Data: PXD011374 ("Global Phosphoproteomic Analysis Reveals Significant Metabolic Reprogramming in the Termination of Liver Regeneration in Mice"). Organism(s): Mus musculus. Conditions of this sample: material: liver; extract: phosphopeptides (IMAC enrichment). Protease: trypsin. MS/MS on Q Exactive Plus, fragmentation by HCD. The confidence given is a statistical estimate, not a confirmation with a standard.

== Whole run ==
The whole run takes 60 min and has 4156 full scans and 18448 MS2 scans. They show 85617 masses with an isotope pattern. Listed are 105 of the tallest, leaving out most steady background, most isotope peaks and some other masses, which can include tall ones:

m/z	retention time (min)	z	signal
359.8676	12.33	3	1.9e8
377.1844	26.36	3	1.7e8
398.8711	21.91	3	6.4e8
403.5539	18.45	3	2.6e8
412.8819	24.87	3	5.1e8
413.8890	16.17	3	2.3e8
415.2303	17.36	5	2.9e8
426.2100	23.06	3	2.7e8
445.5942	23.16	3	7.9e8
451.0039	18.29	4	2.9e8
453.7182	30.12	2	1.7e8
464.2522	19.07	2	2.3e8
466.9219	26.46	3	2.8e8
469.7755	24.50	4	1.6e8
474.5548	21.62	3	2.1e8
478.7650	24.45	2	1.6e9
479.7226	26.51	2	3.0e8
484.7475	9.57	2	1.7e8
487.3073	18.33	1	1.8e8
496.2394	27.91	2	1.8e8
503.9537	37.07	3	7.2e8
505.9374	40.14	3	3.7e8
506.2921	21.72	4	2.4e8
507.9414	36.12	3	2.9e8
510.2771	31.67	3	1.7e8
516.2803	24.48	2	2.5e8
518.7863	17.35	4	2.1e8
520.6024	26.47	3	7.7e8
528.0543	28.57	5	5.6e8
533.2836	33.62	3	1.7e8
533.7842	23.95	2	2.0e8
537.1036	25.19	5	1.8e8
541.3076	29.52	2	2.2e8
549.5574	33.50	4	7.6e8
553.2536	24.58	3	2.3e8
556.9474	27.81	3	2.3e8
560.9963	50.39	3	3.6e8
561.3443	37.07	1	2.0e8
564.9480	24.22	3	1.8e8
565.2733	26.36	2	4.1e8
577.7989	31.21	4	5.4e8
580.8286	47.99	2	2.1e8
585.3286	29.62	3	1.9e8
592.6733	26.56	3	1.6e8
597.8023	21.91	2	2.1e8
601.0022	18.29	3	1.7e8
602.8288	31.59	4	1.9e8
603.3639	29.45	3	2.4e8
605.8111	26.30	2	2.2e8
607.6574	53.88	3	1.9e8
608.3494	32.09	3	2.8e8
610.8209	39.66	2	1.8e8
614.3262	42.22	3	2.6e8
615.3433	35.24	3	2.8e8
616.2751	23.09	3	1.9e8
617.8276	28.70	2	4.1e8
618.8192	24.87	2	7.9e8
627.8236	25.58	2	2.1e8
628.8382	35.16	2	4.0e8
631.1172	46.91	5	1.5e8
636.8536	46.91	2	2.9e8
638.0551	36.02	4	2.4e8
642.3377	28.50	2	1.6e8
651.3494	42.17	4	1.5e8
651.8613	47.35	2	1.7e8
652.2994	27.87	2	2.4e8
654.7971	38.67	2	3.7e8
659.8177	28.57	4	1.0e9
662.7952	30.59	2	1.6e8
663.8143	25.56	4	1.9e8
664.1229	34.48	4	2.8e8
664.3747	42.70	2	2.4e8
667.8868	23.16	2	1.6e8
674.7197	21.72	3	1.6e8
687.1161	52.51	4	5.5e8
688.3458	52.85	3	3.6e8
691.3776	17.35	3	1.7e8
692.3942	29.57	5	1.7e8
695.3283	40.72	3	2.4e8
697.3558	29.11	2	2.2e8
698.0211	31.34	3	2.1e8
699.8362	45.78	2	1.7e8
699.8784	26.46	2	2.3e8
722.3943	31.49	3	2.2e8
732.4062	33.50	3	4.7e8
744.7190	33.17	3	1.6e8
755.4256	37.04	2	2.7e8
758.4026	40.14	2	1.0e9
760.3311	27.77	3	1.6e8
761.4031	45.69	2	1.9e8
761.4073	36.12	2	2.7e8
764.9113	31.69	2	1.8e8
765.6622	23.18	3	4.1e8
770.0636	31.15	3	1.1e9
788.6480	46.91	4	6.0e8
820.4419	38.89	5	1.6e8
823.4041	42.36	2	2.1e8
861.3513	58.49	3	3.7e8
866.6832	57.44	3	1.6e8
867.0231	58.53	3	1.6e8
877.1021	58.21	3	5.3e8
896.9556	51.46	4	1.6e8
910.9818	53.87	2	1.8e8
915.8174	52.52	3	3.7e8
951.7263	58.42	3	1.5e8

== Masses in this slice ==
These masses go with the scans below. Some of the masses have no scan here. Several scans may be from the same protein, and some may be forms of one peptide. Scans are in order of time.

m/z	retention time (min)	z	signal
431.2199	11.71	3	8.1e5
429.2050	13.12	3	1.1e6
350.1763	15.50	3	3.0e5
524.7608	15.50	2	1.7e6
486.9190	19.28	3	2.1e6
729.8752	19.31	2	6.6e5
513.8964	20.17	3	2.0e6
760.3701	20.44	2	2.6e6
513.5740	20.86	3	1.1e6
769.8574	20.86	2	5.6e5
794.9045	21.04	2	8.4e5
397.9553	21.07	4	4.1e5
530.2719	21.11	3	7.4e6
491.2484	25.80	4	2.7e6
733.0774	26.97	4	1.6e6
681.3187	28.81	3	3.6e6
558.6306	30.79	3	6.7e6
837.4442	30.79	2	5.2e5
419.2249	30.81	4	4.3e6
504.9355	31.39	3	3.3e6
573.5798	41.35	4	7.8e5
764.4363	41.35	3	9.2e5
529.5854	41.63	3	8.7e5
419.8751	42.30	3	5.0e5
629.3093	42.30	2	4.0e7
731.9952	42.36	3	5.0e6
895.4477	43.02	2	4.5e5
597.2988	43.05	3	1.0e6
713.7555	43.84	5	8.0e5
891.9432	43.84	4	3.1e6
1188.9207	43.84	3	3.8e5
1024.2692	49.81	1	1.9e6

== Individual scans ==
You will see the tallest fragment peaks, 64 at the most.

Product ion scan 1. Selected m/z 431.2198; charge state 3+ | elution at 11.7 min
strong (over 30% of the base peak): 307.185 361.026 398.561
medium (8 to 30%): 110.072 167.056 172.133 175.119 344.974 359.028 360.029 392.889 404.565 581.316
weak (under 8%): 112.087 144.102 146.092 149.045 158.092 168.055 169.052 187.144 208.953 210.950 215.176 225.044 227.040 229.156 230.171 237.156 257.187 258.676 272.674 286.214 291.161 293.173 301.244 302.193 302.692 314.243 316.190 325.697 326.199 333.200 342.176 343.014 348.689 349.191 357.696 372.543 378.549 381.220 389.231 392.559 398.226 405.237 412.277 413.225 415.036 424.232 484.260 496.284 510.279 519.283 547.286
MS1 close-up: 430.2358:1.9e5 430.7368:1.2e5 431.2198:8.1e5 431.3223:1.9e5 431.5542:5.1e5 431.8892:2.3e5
Ions assigned: 175.119 = y1+ +R, 413.225 = y3+ +TH, 484.260 = y4+ +A, 581.316 = y5+ +P, 291.161 = y5++, 237.156 = b2++ +(+229.16)-SR, 272.674 = b3++ +A, 158.092 = y1-NH3+, 307.185 = b4-H3PO4++, 510.279 = b8-H3PO4++, 398.561 = prec-H3PO4+++, 110.072 = Imm-H, 112.087 = Imm-R-NH3, 230.171 = cleaved tag
Top candidate: (+229.16)-SRAS(+79.97)PATHR, probability 98%

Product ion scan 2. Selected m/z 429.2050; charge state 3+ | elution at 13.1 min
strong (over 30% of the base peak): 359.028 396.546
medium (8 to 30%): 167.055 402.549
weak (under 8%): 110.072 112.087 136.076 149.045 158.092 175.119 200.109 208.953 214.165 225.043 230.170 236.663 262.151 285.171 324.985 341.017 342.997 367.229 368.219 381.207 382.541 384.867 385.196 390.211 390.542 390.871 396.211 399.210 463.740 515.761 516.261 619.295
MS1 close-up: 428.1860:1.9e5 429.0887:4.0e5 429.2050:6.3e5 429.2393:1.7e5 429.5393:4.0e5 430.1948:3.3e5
Ions assigned: 175.119 = y1+ +R, 262.151 = y2+ +S, 399.210 = y3+ +H, 200.109 = y3++, 619.295 = y5+ +GY, 158.092 = y1-NH3+, 285.171 = b4-H3PO4++, 463.740 = b7-H3PO4++, 396.546 = prec-H3PO4+++, 110.072 = Imm-H, 112.087 = Imm-R-NH3, 136.076 = Imm-Y, 230.170 = cleaved tag
Top candidate: (+229.16)-RGGS(+79.97)GYHSR, probability 60%

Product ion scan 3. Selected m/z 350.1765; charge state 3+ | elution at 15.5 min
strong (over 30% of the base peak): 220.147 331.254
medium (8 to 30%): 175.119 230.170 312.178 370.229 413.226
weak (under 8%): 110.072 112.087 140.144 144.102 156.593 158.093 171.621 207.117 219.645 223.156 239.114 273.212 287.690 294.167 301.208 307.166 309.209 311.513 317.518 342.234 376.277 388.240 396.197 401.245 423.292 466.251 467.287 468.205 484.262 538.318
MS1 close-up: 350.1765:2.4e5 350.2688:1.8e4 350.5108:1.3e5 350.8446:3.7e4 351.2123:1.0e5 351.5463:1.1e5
Relative to scan 1, this peptide measures about 243.13 Da lighter. Shared peaks include that scan's y1+, y3+ and y4+.
Ions assigned: 175.119 = y1+ +R, 312.178 = y2+ +H, 156.593 = y2++, 413.226 = y3+ +T, 207.117 = y3++, 484.262 = y4+ +A, 301.208 = b1+ +(+229.16)-A, 468.205 = b2+ +S(+79.97), 158.093 = y1-NH3+, 294.167 = y2-H2O+, 396.197 = y3-NH3+, 466.251 = y4-H2O+, 370.229 = b2-H3PO4+, 538.318 = b4-H3PO4+, 273.212 = a1+, 317.518 = prec-H3PO4+++, 110.072 = Imm-H, 112.087 = Imm-R-NH3, 230.170 = cleaved tag
Top candidate: (+229.16)-AS(+79.97)PATHR, probability 99%

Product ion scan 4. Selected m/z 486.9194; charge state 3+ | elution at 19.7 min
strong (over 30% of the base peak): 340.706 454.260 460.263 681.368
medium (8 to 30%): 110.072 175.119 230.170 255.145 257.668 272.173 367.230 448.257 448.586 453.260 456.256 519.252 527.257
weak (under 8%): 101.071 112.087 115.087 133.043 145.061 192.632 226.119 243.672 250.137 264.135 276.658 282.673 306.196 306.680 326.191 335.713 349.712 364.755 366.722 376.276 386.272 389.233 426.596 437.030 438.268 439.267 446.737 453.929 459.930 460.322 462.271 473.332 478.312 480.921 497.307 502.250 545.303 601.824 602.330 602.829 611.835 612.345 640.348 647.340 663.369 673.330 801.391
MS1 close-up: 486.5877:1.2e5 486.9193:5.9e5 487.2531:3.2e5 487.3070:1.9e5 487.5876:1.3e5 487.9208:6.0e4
Ions assigned: 175.119 = y1+ +R, 272.173 = y2+ +P, 456.256 = y4+ +PS, 681.368 = y6+ +PQ, 386.272 = b1+ +(+229.16)-R, 257.668 = b2++ +Q, 306.196 = b3++ +P, 502.250 = b6++ +S(+79.97)PQ, 255.145 = y2-NH3+, 497.307 = b2-NH3+, 340.706 = b4-H3PO4++, 389.233 = b5-H3PO4++, 453.260 = b6-H3PO4++, 545.303 = b8-H3PO4++, 454.260 = prec-H3PO4+++, 480.921 = prec-H2O+++, 226.119 = QP internal, 101.071 = Imm-Q, 112.087 = Imm-R-NH3, 230.170 = cleaved tag
Top candidate: (+229.16)-RQPS(+79.97)PQPSPR, probability 99%

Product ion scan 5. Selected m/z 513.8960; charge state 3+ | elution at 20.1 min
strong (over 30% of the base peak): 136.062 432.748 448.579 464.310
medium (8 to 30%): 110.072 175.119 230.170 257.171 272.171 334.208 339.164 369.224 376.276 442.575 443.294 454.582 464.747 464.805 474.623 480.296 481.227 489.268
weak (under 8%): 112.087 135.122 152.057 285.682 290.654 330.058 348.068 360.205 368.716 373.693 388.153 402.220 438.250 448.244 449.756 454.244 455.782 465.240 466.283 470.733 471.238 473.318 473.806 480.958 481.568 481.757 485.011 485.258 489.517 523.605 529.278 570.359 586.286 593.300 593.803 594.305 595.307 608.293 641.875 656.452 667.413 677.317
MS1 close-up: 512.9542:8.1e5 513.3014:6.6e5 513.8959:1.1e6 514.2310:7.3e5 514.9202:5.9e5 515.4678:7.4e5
Ions assigned: 376.276 = y1+ +K(+229.16), 257.171 = y2++ +H, 570.359 = y3+ +G, 285.682 = y3++, 667.413 = y4+ +P, 334.208 = y4++, 402.220 = b2+ +(+229.16)-GD, 368.716 = y5-H3PO4++, 471.238 = b3-H3PO4+, 608.293 = b4-H3PO4+, 388.153 = b5-H3PO4++, 110.072 = Imm-H, 230.170 = cleaved tag
Top candidate: (+229.16)-GDS(+79.97)HS(+79.97)PGHK(+229.16), probability 90%

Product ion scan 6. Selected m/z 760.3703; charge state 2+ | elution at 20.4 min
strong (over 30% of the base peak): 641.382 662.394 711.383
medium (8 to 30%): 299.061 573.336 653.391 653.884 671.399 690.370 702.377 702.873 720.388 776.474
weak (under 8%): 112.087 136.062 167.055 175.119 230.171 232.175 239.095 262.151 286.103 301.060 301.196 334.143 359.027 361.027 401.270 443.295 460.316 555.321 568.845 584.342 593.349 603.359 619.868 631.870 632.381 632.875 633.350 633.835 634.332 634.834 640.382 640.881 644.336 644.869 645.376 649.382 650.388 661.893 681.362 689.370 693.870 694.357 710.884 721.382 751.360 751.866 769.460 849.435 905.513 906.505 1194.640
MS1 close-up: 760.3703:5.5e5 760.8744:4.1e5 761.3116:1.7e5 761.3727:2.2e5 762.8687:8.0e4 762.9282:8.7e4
Ions assigned: 175.119 = y1+ +R, 262.151 = y2+ +S, 573.336 = y5+ +PLT, 443.295 = b2+ +(+229.16)-GR, 555.321 = y5-H2O+, 849.435 = b5-H3PO4+, 711.383 = prec-H3PO4++, 751.360 = prec-H2O++, 751.866 = prec-NH3++, 112.087 = Imm-R-NH3, 230.171 = cleaved tag
Top candidate: (+229.16)-GRS(+79.97)RT(+79.97)PLTSR, probability 75%; else (+229.16)-GRSRT(+79.97)PLT(+79.97)SR, probability 5%
Localization is not certain.

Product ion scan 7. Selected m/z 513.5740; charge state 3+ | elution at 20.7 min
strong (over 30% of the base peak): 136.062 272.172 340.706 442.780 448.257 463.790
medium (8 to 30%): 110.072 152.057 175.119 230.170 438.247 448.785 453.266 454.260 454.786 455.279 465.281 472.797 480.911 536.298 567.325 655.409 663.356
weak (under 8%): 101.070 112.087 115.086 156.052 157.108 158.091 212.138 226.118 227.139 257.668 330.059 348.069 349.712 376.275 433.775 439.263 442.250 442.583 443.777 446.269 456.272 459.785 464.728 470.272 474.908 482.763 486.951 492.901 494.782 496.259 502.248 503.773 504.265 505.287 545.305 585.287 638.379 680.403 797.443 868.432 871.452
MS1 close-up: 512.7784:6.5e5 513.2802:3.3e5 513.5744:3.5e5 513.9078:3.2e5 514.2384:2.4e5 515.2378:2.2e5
Compared with scan 4, the neutral mass is about 79.96 Da heavier. The peaks in common include that scan's b2++, b6++, y1+ and y2+.
Ions assigned: 175.119 = y1+ +R, 272.172 = y2+ +P, 257.668 = b2++ +(+229.16)-RQ, 502.248 = b6++, 157.108 = y1-H2O+, 158.091 = y1-NH3+, 438.247 = y4-H3PO4+, 663.356 = y6-H3PO4+, 680.403 = b4-H3PO4+, 340.706 = b4-H3PO4++, 453.266 = b6-H3PO4++, 585.287 = b8-H3PO4++, 480.911 = prec-H3PO4+++, 101.070 = Imm-Q, 112.087 = Imm-R-NH3, 230.170 = cleaved tag
Top candidate: (+229.16)-RQPS(+79.97)PQPS(+79.97)PR, probability 99%

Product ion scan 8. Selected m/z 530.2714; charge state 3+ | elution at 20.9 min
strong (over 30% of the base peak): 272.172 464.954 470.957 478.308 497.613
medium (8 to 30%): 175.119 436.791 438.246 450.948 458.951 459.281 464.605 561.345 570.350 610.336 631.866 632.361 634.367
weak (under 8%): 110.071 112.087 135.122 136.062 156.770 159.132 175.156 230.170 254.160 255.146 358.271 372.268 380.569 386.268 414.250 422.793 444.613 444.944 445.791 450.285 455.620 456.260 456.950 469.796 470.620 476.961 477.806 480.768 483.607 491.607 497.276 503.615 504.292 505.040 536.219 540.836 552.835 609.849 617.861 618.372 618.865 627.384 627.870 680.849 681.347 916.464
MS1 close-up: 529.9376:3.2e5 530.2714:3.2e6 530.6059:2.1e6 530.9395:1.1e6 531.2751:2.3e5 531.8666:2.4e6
Ions assigned: 175.119 = y1+ +R, 272.172 = y2+ +P, 536.219 = y4+ +PS(+79.97), 386.268 = b1+ +(+229.16)-R, 372.268 = b2++ +K(+229.16), 436.791 = b3++ +E, 254.160 = y2-H2O+, 255.146 = y2-NH3+, 438.246 = y4-H3PO4+, 478.308 = b4-H3PO4++, 610.336 = b6-H3PO4++, 358.271 = a1+, 497.613 = prec-H3PO4+++, 112.087 = Imm-R-NH3, 230.170 = cleaved tag
Top candidate: (+229.16)-RK(+229.16)ET(+79.97)PS(+79.97)PR, probability 99%

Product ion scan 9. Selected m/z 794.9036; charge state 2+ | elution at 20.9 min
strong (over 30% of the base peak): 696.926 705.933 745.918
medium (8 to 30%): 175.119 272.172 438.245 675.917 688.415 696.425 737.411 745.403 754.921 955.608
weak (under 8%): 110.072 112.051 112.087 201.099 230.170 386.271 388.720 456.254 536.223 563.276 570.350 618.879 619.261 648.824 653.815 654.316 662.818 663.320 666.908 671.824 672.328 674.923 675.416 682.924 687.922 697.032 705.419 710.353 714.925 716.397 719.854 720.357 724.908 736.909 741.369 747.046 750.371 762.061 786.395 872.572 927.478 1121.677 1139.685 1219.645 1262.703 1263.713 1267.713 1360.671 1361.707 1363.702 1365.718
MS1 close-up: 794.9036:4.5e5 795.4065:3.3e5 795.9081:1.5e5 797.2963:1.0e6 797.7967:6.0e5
The same neutral mass as scan 8, at another charge and at about the same time. Shared peaks include that scan's b1+, y1+, y2+ and y4+.
Ions assigned: 175.119 = y1+ +R, 272.172 = y2+ +P, 536.223 = y4+ +PS(+79.97), 386.271 = b1+ +(+229.16)-R, 872.572 = b3+ +K(+229.16)E, 438.245 = y4-H3PO4+, 619.261 = y5-H3PO4+, 955.608 = b4-H3PO4+, 745.918 = prec-H3PO4++, 786.395 = prec-NH3++, 112.087 = Imm-R-NH3, 230.170 = cleaved tag
Top candidate: (+229.16)-RK(+229.16)ET(+79.97)PS(+79.97)PR, probability 99%

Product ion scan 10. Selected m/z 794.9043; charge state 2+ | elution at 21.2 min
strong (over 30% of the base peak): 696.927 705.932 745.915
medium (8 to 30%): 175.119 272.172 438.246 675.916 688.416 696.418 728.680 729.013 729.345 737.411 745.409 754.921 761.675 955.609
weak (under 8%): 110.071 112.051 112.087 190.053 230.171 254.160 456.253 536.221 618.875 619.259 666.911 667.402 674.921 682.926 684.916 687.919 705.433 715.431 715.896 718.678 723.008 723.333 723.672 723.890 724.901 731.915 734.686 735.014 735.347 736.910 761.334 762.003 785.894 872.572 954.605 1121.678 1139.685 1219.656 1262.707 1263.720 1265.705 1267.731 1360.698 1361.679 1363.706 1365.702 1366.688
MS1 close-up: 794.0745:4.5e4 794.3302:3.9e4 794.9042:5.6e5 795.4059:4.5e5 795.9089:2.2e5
Same precursor as scan 9 and at about the same time. Recurring here: scan 9's b3+, y1+, y2+ and y4+.
Ions assigned: 175.119 = y1+ +R, 272.172 = y2+ +P, 536.221 = y4+ +PS(+79.97), 872.572 = b3+ +(+229.16)-RK(+229.16)E, 254.160 = y2-H2O+, 438.246 = y4-H3PO4+, 619.259 = y5-H3PO4+, 955.609 = b4-H3PO4+, 1219.656 = b6-H3PO4+, 745.915 = prec-H3PO4++, 785.894 = prec-H2O++, 112.087 = Imm-R-NH3, 230.171 = cleaved tag
Top candidate: (+229.16)-RK(+229.16)ET(+79.97)PS(+79.97)PR, probability 99%

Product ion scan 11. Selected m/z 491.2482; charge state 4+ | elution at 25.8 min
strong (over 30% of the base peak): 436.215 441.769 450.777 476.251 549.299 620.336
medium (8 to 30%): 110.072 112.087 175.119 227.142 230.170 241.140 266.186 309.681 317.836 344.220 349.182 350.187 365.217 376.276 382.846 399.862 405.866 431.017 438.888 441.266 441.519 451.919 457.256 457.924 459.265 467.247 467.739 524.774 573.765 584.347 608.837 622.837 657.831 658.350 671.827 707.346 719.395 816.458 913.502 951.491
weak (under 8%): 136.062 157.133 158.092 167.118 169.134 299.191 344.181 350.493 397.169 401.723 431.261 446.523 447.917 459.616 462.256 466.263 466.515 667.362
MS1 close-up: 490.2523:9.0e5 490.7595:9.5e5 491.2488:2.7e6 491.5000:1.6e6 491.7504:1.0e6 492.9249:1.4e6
Ions assigned: 175.119 = y1+ +R, 349.182 = y3+ +SS, 436.215 = y4+ +S, 549.299 = y5+ +L, 620.336 = y6+ +A, 719.395 = y7+ +V, 816.458 = y8+ +P, 913.502 = y9+ +P, 457.256 = y9++, 241.140 = b2++ +(+229.16)-NH, 350.493 = b7+++, 573.765 = b8++ +P, 382.846 = b8+++, 671.827 = b10++ +PV, 707.346 = b11++ +A, 158.092 = y1-NH3+, 951.491 = b7-H3PO4+, 476.251 = b7-H3PO4++, 524.774 = b8-H3PO4++, 622.837 = b10-H3PO4++, 658.350 = b11-H3PO4++, 365.217 = PPVA internal, 110.072 = Imm-H, 112.087 = Imm-R-NH3, 230.170 = cleaved tag
Top candidate: (+229.16)-NHS(+79.97)GSRTPPVALSSSR, probability 45%; else (+229.16)-NHSGSRT(+79.97)PPVALSSSR, probability 30%; else (+229.16)-NHSGS(+79.97)RTPPVALSSSR, probability 20%
Localization is not certain.

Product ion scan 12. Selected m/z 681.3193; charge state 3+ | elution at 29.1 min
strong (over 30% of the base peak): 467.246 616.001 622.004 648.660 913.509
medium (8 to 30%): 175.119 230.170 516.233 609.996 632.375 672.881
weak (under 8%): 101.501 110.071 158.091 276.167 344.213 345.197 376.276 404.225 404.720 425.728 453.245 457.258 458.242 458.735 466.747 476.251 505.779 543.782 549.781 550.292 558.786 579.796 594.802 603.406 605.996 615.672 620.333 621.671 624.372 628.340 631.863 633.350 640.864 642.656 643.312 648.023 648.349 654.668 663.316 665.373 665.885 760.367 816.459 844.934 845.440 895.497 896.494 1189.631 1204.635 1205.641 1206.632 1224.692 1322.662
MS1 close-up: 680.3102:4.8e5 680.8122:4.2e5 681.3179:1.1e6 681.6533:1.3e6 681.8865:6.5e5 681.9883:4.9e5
Ions assigned: 175.119 = y1+ +R, 620.333 = y6+, 816.459 = y8+ +PV, 913.509 = y9+ +P, 457.258 = y9++, 344.213 = b1+ +(+229.16)-N, 158.091 = y1-NH3+, 895.497 = y9-H2O+, 550.292 = b3-H3PO4+, 425.728 = b6-H3PO4++, 516.233 = b7-H3PO4++, 648.660 = prec-H3PO4+++, 110.071 = Imm-H, 230.170 = cleaved tag
Top candidate: (+229.16)-NHS(+79.97)GSRT(+79.97)PPVALSSSR, probability 60%; else (+229.16)-NHSGS(+79.97)RT(+79.97)PPVALSSSR, probability 30%
Localization is not certain.

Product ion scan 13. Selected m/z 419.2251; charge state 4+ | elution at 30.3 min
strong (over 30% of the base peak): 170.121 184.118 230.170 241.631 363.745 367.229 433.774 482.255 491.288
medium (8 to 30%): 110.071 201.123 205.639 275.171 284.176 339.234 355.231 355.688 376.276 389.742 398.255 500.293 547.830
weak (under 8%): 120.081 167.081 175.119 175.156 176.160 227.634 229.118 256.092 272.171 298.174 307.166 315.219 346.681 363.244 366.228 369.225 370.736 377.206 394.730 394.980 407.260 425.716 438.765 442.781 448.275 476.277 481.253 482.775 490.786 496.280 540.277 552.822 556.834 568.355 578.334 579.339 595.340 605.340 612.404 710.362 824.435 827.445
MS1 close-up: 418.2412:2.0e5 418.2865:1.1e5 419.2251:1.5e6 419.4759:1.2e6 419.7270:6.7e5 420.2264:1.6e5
Ions assigned: 376.276 = y1+ +K(+229.16), 315.219 = y3++ +PR, 363.745 = y4++ +P, 540.277 = y7++ +DAS(+79.97), 367.229 = b1+ +(+229.16)-H, 184.118 = b1++, 482.255 = b2+ +D, 241.631 = b2++, 595.340 = b3+ +L, 298.174 = b3++, 710.362 = b4+ +D, 355.688 = b4++, 612.404 = y3-NH3+, 355.231 = y4-NH3++, 398.255 = y5-H3PO4++, 433.774 = y6-H3PO4++, 491.288 = y7-H3PO4++, 547.830 = y8-H3PO4++, 605.340 = y9-H3PO4++, 346.681 = b4-H2O++, 425.716 = b6-H3PO4++, 339.234 = a1+, 394.730 = prec-H3PO4++++, 201.123 = DL-CO internal, 229.118 = DL internal, 110.071 = Imm-H, 230.170 = cleaved tag, 394.980 = prec-H3PO4++++ iso1
Top candidate: (+229.16)-HDLDAS(+79.97)PPRK(+229.16), probability 99%

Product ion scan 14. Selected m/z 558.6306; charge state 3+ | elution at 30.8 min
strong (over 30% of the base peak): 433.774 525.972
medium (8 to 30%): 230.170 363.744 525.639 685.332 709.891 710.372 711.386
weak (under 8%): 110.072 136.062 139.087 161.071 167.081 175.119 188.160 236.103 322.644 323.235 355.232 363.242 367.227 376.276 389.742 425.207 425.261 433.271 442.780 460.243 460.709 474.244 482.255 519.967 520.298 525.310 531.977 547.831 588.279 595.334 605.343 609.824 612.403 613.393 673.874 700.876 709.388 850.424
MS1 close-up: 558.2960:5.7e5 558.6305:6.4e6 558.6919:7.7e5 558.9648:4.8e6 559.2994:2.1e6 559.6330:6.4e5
Same neutral mass as scan 13, in a different charge state and at about the same time. The peaks in common include scan 13's b1+, b2+, b3+, b4+, y1+ and y4++.
Ions assigned: 376.276 = y1+ +K(+229.16), 363.744 = y4++ +PPR, 367.227 = b1+ +(+229.16)-H, 482.255 = b2+ +D, 595.334 = b3+ +L, 710.372 = b4+ +D, 612.403 = y3-NH3+, 355.232 = y4-NH3++, 433.774 = y6-H3PO4++, 547.831 = y8-H3PO4++, 605.343 = y9-H3PO4++, 850.424 = b6-H3PO4+, 474.244 = b7-H3PO4++, 525.972 = prec-H3PO4+++, 110.072 = Imm-H, 230.170 = cleaved tag
Top candidate: (+229.16)-HDLDAS(+79.97)PPRK(+229.16), probability 99%

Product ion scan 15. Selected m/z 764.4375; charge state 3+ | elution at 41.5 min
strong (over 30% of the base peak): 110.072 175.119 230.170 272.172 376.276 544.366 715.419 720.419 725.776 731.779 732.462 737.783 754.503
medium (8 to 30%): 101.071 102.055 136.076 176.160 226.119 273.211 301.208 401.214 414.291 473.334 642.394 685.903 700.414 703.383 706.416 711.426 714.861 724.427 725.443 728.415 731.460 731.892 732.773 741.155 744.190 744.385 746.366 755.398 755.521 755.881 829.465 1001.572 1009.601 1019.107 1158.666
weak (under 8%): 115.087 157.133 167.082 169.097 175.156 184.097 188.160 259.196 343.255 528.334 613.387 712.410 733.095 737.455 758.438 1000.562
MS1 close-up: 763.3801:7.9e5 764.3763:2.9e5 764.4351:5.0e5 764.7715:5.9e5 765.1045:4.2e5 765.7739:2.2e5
Ions assigned: 376.276 = y1+ +K(+229.16), 544.366 = y3+ +PA, 754.503 = y5+ +PL, 301.208 = b1+ +(+229.16)-A, 414.291 = b2+ +L, 528.334 = b3+ +N, 728.415 = b5+ +AE, 829.465 = b6+ +T, 642.394 = b8++ +PK(+229.16), 685.903 = b9++ +S, 720.419 = b10-H3PO4++, 273.211 = a1+, 731.779 = prec-H3PO4+++, 758.438 = prec-H2O+++, 102.055 = Imm-E, 230.170 = cleaved tag
Top candidate: (+229.16)-ALNAETPK(+229.16)SS(+79.97)PLPAK(+229.16), probability 95%

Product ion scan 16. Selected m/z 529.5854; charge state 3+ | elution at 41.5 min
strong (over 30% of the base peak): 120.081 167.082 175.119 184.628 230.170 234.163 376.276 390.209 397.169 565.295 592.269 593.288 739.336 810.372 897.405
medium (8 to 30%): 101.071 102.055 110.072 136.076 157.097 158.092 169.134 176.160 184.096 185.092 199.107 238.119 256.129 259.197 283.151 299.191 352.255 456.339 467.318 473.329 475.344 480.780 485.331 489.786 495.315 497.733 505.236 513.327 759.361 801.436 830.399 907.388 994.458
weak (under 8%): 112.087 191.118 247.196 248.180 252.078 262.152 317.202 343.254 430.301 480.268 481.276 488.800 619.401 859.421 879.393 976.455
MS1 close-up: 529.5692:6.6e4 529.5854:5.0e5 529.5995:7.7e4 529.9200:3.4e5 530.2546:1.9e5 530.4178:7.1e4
Ions assigned: 175.119 = y1+ +R, 262.152 = y2+ +S, 390.209 = y3+ +Q, 505.236 = y4+ +D, 592.269 = y5+ +S, 739.336 = y6+ +F, 810.372 = y7+ +A, 897.405 = y8+ +S, 994.458 = y9+ +P, 497.733 = y9++, 397.169 = b1+ +(+229.16)-S(+79.97), 593.288 = b3+ +PV, 158.092 = y1-NH3+, 879.393 = y8-H2O+, 976.455 = y9-H2O+, 495.315 = b3-H3PO4+, 759.361 = b5-H2O+, 830.399 = b6-H2O+, 565.295 = a3+, 157.097 = PS-CO internal, 167.082 = PS-H2O internal, 185.092 = PS internal, 238.119 = PSA-H2O internal, 256.129 = PSA internal, 101.071 = Imm-Q, 112.087 = Imm-R-NH3, 120.081 = Imm-F, 230.170 = cleaved tag
Top candidate: (+229.16)-S(+79.97)PVPSAFSDQSR, probability 99%

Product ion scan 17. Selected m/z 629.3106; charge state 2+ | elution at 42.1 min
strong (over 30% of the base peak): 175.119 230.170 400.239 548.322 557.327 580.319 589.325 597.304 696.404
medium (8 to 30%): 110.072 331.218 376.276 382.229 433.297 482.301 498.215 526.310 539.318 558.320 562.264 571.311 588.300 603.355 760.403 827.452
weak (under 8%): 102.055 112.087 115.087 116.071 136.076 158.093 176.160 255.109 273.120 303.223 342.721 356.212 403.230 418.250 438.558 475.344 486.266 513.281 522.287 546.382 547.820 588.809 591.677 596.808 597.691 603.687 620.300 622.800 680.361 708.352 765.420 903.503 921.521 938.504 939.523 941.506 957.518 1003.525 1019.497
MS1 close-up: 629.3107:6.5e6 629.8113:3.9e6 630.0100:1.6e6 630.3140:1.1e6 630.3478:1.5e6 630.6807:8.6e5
Ions assigned: 175.119 = y1+ +R, 403.230 = y3+ +LD, 760.403 = y6+ +PLM(+15.99), 331.218 = b1+ +(+229.16)-T, 498.215 = b2+ +S(+79.97), 708.352 = b4+ +PL, 158.093 = y1-NH3+, 273.120 = y2-NH3+, 486.266 = y4-CH4SO+, 696.404 = y6-CH4SO+, 400.239 = b2-H3PO4+, 1019.497 = b7-CH4SO+, 303.223 = a1+, 680.361 = a4+, 580.319 = prec-H3PO4++, 620.300 = prec-H2O++, 112.087 = Imm-R-NH3, 230.170 = cleaved tag
Top candidate: (+229.16)-TS(+79.97)PLM(+15.99)LDR, probability 99%

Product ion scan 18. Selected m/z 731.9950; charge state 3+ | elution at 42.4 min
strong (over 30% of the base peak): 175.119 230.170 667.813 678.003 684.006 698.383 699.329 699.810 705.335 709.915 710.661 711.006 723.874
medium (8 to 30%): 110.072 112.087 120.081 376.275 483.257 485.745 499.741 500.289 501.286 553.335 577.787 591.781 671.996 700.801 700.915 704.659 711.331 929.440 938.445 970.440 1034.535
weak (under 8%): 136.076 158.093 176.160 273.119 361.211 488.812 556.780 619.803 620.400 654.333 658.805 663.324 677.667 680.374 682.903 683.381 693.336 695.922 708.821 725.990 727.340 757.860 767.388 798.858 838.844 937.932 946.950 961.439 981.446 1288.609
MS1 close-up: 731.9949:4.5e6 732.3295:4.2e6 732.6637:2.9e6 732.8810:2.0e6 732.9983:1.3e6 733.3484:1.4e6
Ions assigned: 175.119 = y1+ +R, 698.383 = y6+, 361.211 = b1+ +(+229.16)-M, 499.741 = b6++, 591.781 = b8++ +PS, 158.093 = y1-NH3+, 273.119 = y2-NH3+, 483.257 = y4-NH3+, 680.374 = y6-H2O+, 1288.609 = y11-CH4SO+, 981.446 = b6-NH3+, 699.810 = b10-H3PO4++, 798.858 = b12-H3PO4++, 838.844 = b12-H2O++, 961.439 = b15-H3PO4++, 699.329 = prec-H3PO4+++, 710.661 = prec-CH4SO+++, 725.990 = prec-H2O+++, 112.087 = Imm-R-NH3, 120.081 = Imm-F, 230.170 = cleaved tag
Top candidate: (+229.16)-MSC(+57.02)FSRPSM(+15.99)S(+79.97)PTPLDR, probability 90%

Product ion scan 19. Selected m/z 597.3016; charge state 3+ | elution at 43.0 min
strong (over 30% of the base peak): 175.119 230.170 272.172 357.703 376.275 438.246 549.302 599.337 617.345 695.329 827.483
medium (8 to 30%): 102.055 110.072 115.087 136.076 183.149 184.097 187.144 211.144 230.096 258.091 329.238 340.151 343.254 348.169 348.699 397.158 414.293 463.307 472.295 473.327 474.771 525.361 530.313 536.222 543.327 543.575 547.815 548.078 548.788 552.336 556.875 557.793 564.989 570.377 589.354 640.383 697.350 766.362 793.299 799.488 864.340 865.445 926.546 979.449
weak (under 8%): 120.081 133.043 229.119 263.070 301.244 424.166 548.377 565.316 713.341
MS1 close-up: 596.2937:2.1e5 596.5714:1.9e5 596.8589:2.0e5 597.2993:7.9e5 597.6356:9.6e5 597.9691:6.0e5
Ions assigned: 175.119 = y1+ +R, 272.172 = y2+ +P, 536.222 = y4+ +PS(+79.97), 793.299 = y6+ +PC(+57.02), 397.158 = y6++, 864.340 = y7+ +A, 329.238 = b1+ +(+229.16)-V, 530.313 = b4+ +SGG, 617.345 = b5+ +S, 827.483 = b7+ +PL, 926.546 = b8+ +V, 438.246 = y4-H3PO4+, 695.329 = y6-H3PO4+, 348.169 = y6-H3PO4++, 766.362 = y7-H3PO4+, 424.166 = y7-NH3++, 599.337 = b5-H2O+, 301.244 = a1+, 589.354 = a5+, 799.488 = a7+, 183.149 = PL-CO internal, 211.144 = PL internal, 230.096 = PC(+57.02)-CO internal, 258.091 = PC(+57.02) internal, 133.043 = Imm-C(cam), 230.170 = cleaved tag
Top candidate: (+229.16)-VSGGSPLVAPC(+57.02)PS(+79.97)PR, probability 99%

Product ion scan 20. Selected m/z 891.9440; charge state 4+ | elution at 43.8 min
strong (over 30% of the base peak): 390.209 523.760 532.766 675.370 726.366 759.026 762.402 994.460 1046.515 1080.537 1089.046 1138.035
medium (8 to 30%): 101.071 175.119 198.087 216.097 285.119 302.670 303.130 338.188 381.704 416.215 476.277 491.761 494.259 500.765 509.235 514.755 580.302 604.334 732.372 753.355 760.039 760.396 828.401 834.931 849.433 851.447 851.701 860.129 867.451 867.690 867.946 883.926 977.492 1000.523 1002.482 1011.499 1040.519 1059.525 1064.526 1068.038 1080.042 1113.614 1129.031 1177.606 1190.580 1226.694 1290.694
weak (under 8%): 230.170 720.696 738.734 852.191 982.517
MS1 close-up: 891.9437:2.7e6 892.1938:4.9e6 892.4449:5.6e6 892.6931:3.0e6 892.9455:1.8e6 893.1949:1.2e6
Relative to scan 16, the neutral mass is about 1978.01 Da heavier. Shared peaks include that scan's y1+, y3+ and y9+.
Ions assigned: 175.119 = y1+ +R, 390.209 = y3+ +QS, 994.460 = y9+, 1190.580 = y11+ +PV, 883.926 = y15++, 1138.035 = y20++, 759.026 = y20+++, 476.277 = b2+ +(+229.16)-M(+15.99)V, 604.334 = b3+ +Q, 675.370 = b4+ +A, 762.402 = b5+ +S, 849.433 = b6+ +S, 977.492 = b7+ +Q, 1064.526 = b8+ +S, 1177.606 = b9+ +L, 1290.694 = b10+ +L, 834.931 = y15-H3PO4++, 1040.519 = y19-H3PO4++, 1089.046 = y20-H3PO4++, 1129.031 = y20-H2O++, 1000.523 = b8-CH4SO+, 1046.515 = b8-H2O+, 1113.614 = b9-CH4SO+, 1226.694 = b10-CH4SO+, 867.451 = prec-H3PO4++++, 198.087 = SQ-H2O internal, 216.097 = SQ internal, 285.119 = SSQ-H2O internal, 303.130 = SSQ internal, 416.215 = SQSL internal, 509.235 = PPAQD internal, 101.071 = Imm-Q, 230.170 = cleaved tag
Top candidate: (+229.16)-M(+15.99)VQASSQSLLPPAQDRPRS(+79.97)PVPSAFSDQSR, probability 99%

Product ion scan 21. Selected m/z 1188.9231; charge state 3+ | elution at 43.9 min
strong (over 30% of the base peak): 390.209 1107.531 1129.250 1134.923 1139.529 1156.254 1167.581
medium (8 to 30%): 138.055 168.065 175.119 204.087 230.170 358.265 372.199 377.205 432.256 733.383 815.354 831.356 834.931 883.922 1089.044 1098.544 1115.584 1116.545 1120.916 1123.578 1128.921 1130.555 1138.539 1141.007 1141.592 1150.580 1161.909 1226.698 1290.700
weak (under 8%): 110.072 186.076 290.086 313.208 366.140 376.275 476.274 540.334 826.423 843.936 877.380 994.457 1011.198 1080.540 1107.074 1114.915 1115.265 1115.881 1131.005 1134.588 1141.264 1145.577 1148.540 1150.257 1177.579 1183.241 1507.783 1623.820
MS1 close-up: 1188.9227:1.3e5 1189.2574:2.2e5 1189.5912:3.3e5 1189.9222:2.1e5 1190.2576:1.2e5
Same neutral mass as scan 20, at another charge and at about the same time. The peaks in common include that scan's b2+, b10+, y1+, y3+, y9+ and y15++.
Ions assigned: 175.119 = y1+ +R, 390.209 = y3+ +QS, 994.457 = y9+, 883.922 = y15++, 377.205 = b1+ +(+229.16)-M(+15.99), 476.274 = b2+ +V, 1290.700 = b10+, 372.199 = y3-H2O+, 834.931 = y15-H3PO4++, 1089.044 = y20-H3PO4++, 540.334 = b3-CH4SO+, 1226.698 = b10-CH4SO+, 1156.254 = prec-H3PO4+++, 1167.581 = prec-CH4SO+++, 1183.241 = prec-NH3+++, 230.170 = cleaved tag
Top candidate: (+229.16)-M(+15.99)VQASSQSLLPPAQDRPRS(+79.97)PVPSAFSDQSR, probability 80%

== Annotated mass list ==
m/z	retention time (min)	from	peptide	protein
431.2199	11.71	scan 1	(+229.16)-SRAS(+79.97)PATHR	Srrm2
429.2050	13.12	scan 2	(+229.16)-RGGS(+79.97)GYHSR (uncertain)	Srrm2, if the peptide is right
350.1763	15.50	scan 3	(+229.16)-AS(+79.97)PATHR	Srrm2
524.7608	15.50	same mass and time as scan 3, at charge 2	(+229.16)-AS(+79.97)PATHR	Srrm2
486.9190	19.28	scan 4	(+229.16)-RQPS(+79.97)PQPSPR	Srrm2
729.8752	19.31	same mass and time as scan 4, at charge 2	(+229.16)-RQPS(+79.97)PQPSPR	Srrm2
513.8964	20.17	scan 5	(+229.16)-GDS(+79.97)HS(+79.97)PGHK(+229.16)	Srrm2
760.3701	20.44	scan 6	(+229.16)-GRS(+79.97)RT(+79.97)PLTSR (site uncertain)	Srrm2
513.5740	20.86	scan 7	(+229.16)-RQPS(+79.97)PQPS(+79.97)PR	Srrm2
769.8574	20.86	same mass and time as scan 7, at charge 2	(+229.16)-RQPS(+79.97)PQPS(+79.97)PR	Srrm2
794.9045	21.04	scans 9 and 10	(+229.16)-RK(+229.16)ET(+79.97)PS(+79.97)PR	Srrm2
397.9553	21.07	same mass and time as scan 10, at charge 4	(+229.16)-RK(+229.16)ET(+79.97)PS(+79.97)PR	Srrm2
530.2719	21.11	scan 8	(+229.16)-RK(+229.16)ET(+79.97)PS(+79.97)PR	Srrm2
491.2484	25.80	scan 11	(+229.16)-NHS(+79.97)GSRTPPVALSSSR (site uncertain)	Srrm2
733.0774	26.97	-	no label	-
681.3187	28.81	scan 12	(+229.16)-NHS(+79.97)GSRT(+79.97)PPVALSSSR (site uncertain)	Srrm2
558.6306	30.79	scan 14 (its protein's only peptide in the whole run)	(+229.16)-HDLDAS(+79.97)PPRK(+229.16)	Bud13 (rests on one peptide)
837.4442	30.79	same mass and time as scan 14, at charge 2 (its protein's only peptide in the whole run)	(+229.16)-HDLDAS(+79.97)PPRK(+229.16)	Bud13 (rests on one peptide)
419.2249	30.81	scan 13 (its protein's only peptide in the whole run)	(+229.16)-HDLDAS(+79.97)PPRK(+229.16)	Bud13 (rests on one peptide)
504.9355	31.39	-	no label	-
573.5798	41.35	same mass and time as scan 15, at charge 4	(+229.16)-ALNAETPK(+229.16)SS(+79.97)PLPAK(+229.16)	Mepce
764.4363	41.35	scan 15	(+229.16)-ALNAETPK(+229.16)SS(+79.97)PLPAK(+229.16)	Mepce
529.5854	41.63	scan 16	(+229.16)-S(+79.97)PVPSAFSDQSR	Srrm2
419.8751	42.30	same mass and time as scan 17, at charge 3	(+229.16)-TS(+79.97)PLM(+15.99)LDR	Srrm2
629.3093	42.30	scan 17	(+229.16)-TS(+79.97)PLM(+15.99)LDR	Srrm2
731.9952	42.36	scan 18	(+229.16)-MSC(+57.02)FSRPSM(+15.99)S(+79.97)PTPLDR	Srrm2
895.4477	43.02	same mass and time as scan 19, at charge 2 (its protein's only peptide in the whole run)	(+229.16)-VSGGSPLVAPC(+57.02)PS(+79.97)PR	Setd6 (rests on one peptide)
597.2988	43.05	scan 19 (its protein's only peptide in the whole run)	(+229.16)-VSGGSPLVAPC(+57.02)PS(+79.97)PR	Setd6 (rests on one peptide)
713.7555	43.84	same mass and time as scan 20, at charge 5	(+229.16)-M(+15.99)VQASSQSLLPPAQDRPRS(+79.97)PVPSAFSDQSR	Srrm2
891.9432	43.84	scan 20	(+229.16)-M(+15.99)VQASSQSLLPPAQDRPRS(+79.97)PVPSAFSDQSR	Srrm2
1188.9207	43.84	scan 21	(+229.16)-M(+15.99)VQASSQSLLPPAQDRPRS(+79.97)PVPSAFSDQSR (uncertain)	Srrm2, if the peptide is right
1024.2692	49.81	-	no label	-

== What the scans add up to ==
- Scans 1, 3, 4, 5, 6, 7, 8, 9, 10, 11, 12, 16, 17, 18 and 20: 11 peptides of Serine/arginine repetitive matrix protein 2 (Srrm2, Q8BTI8). These scans cover residues 1796-1805, 1822-1830, 2050-2081, 2350-2357, 2386-2415, 2653-2662 and 2677-2693 of its 2703 residues. Scans 2 and 21 may belong here too.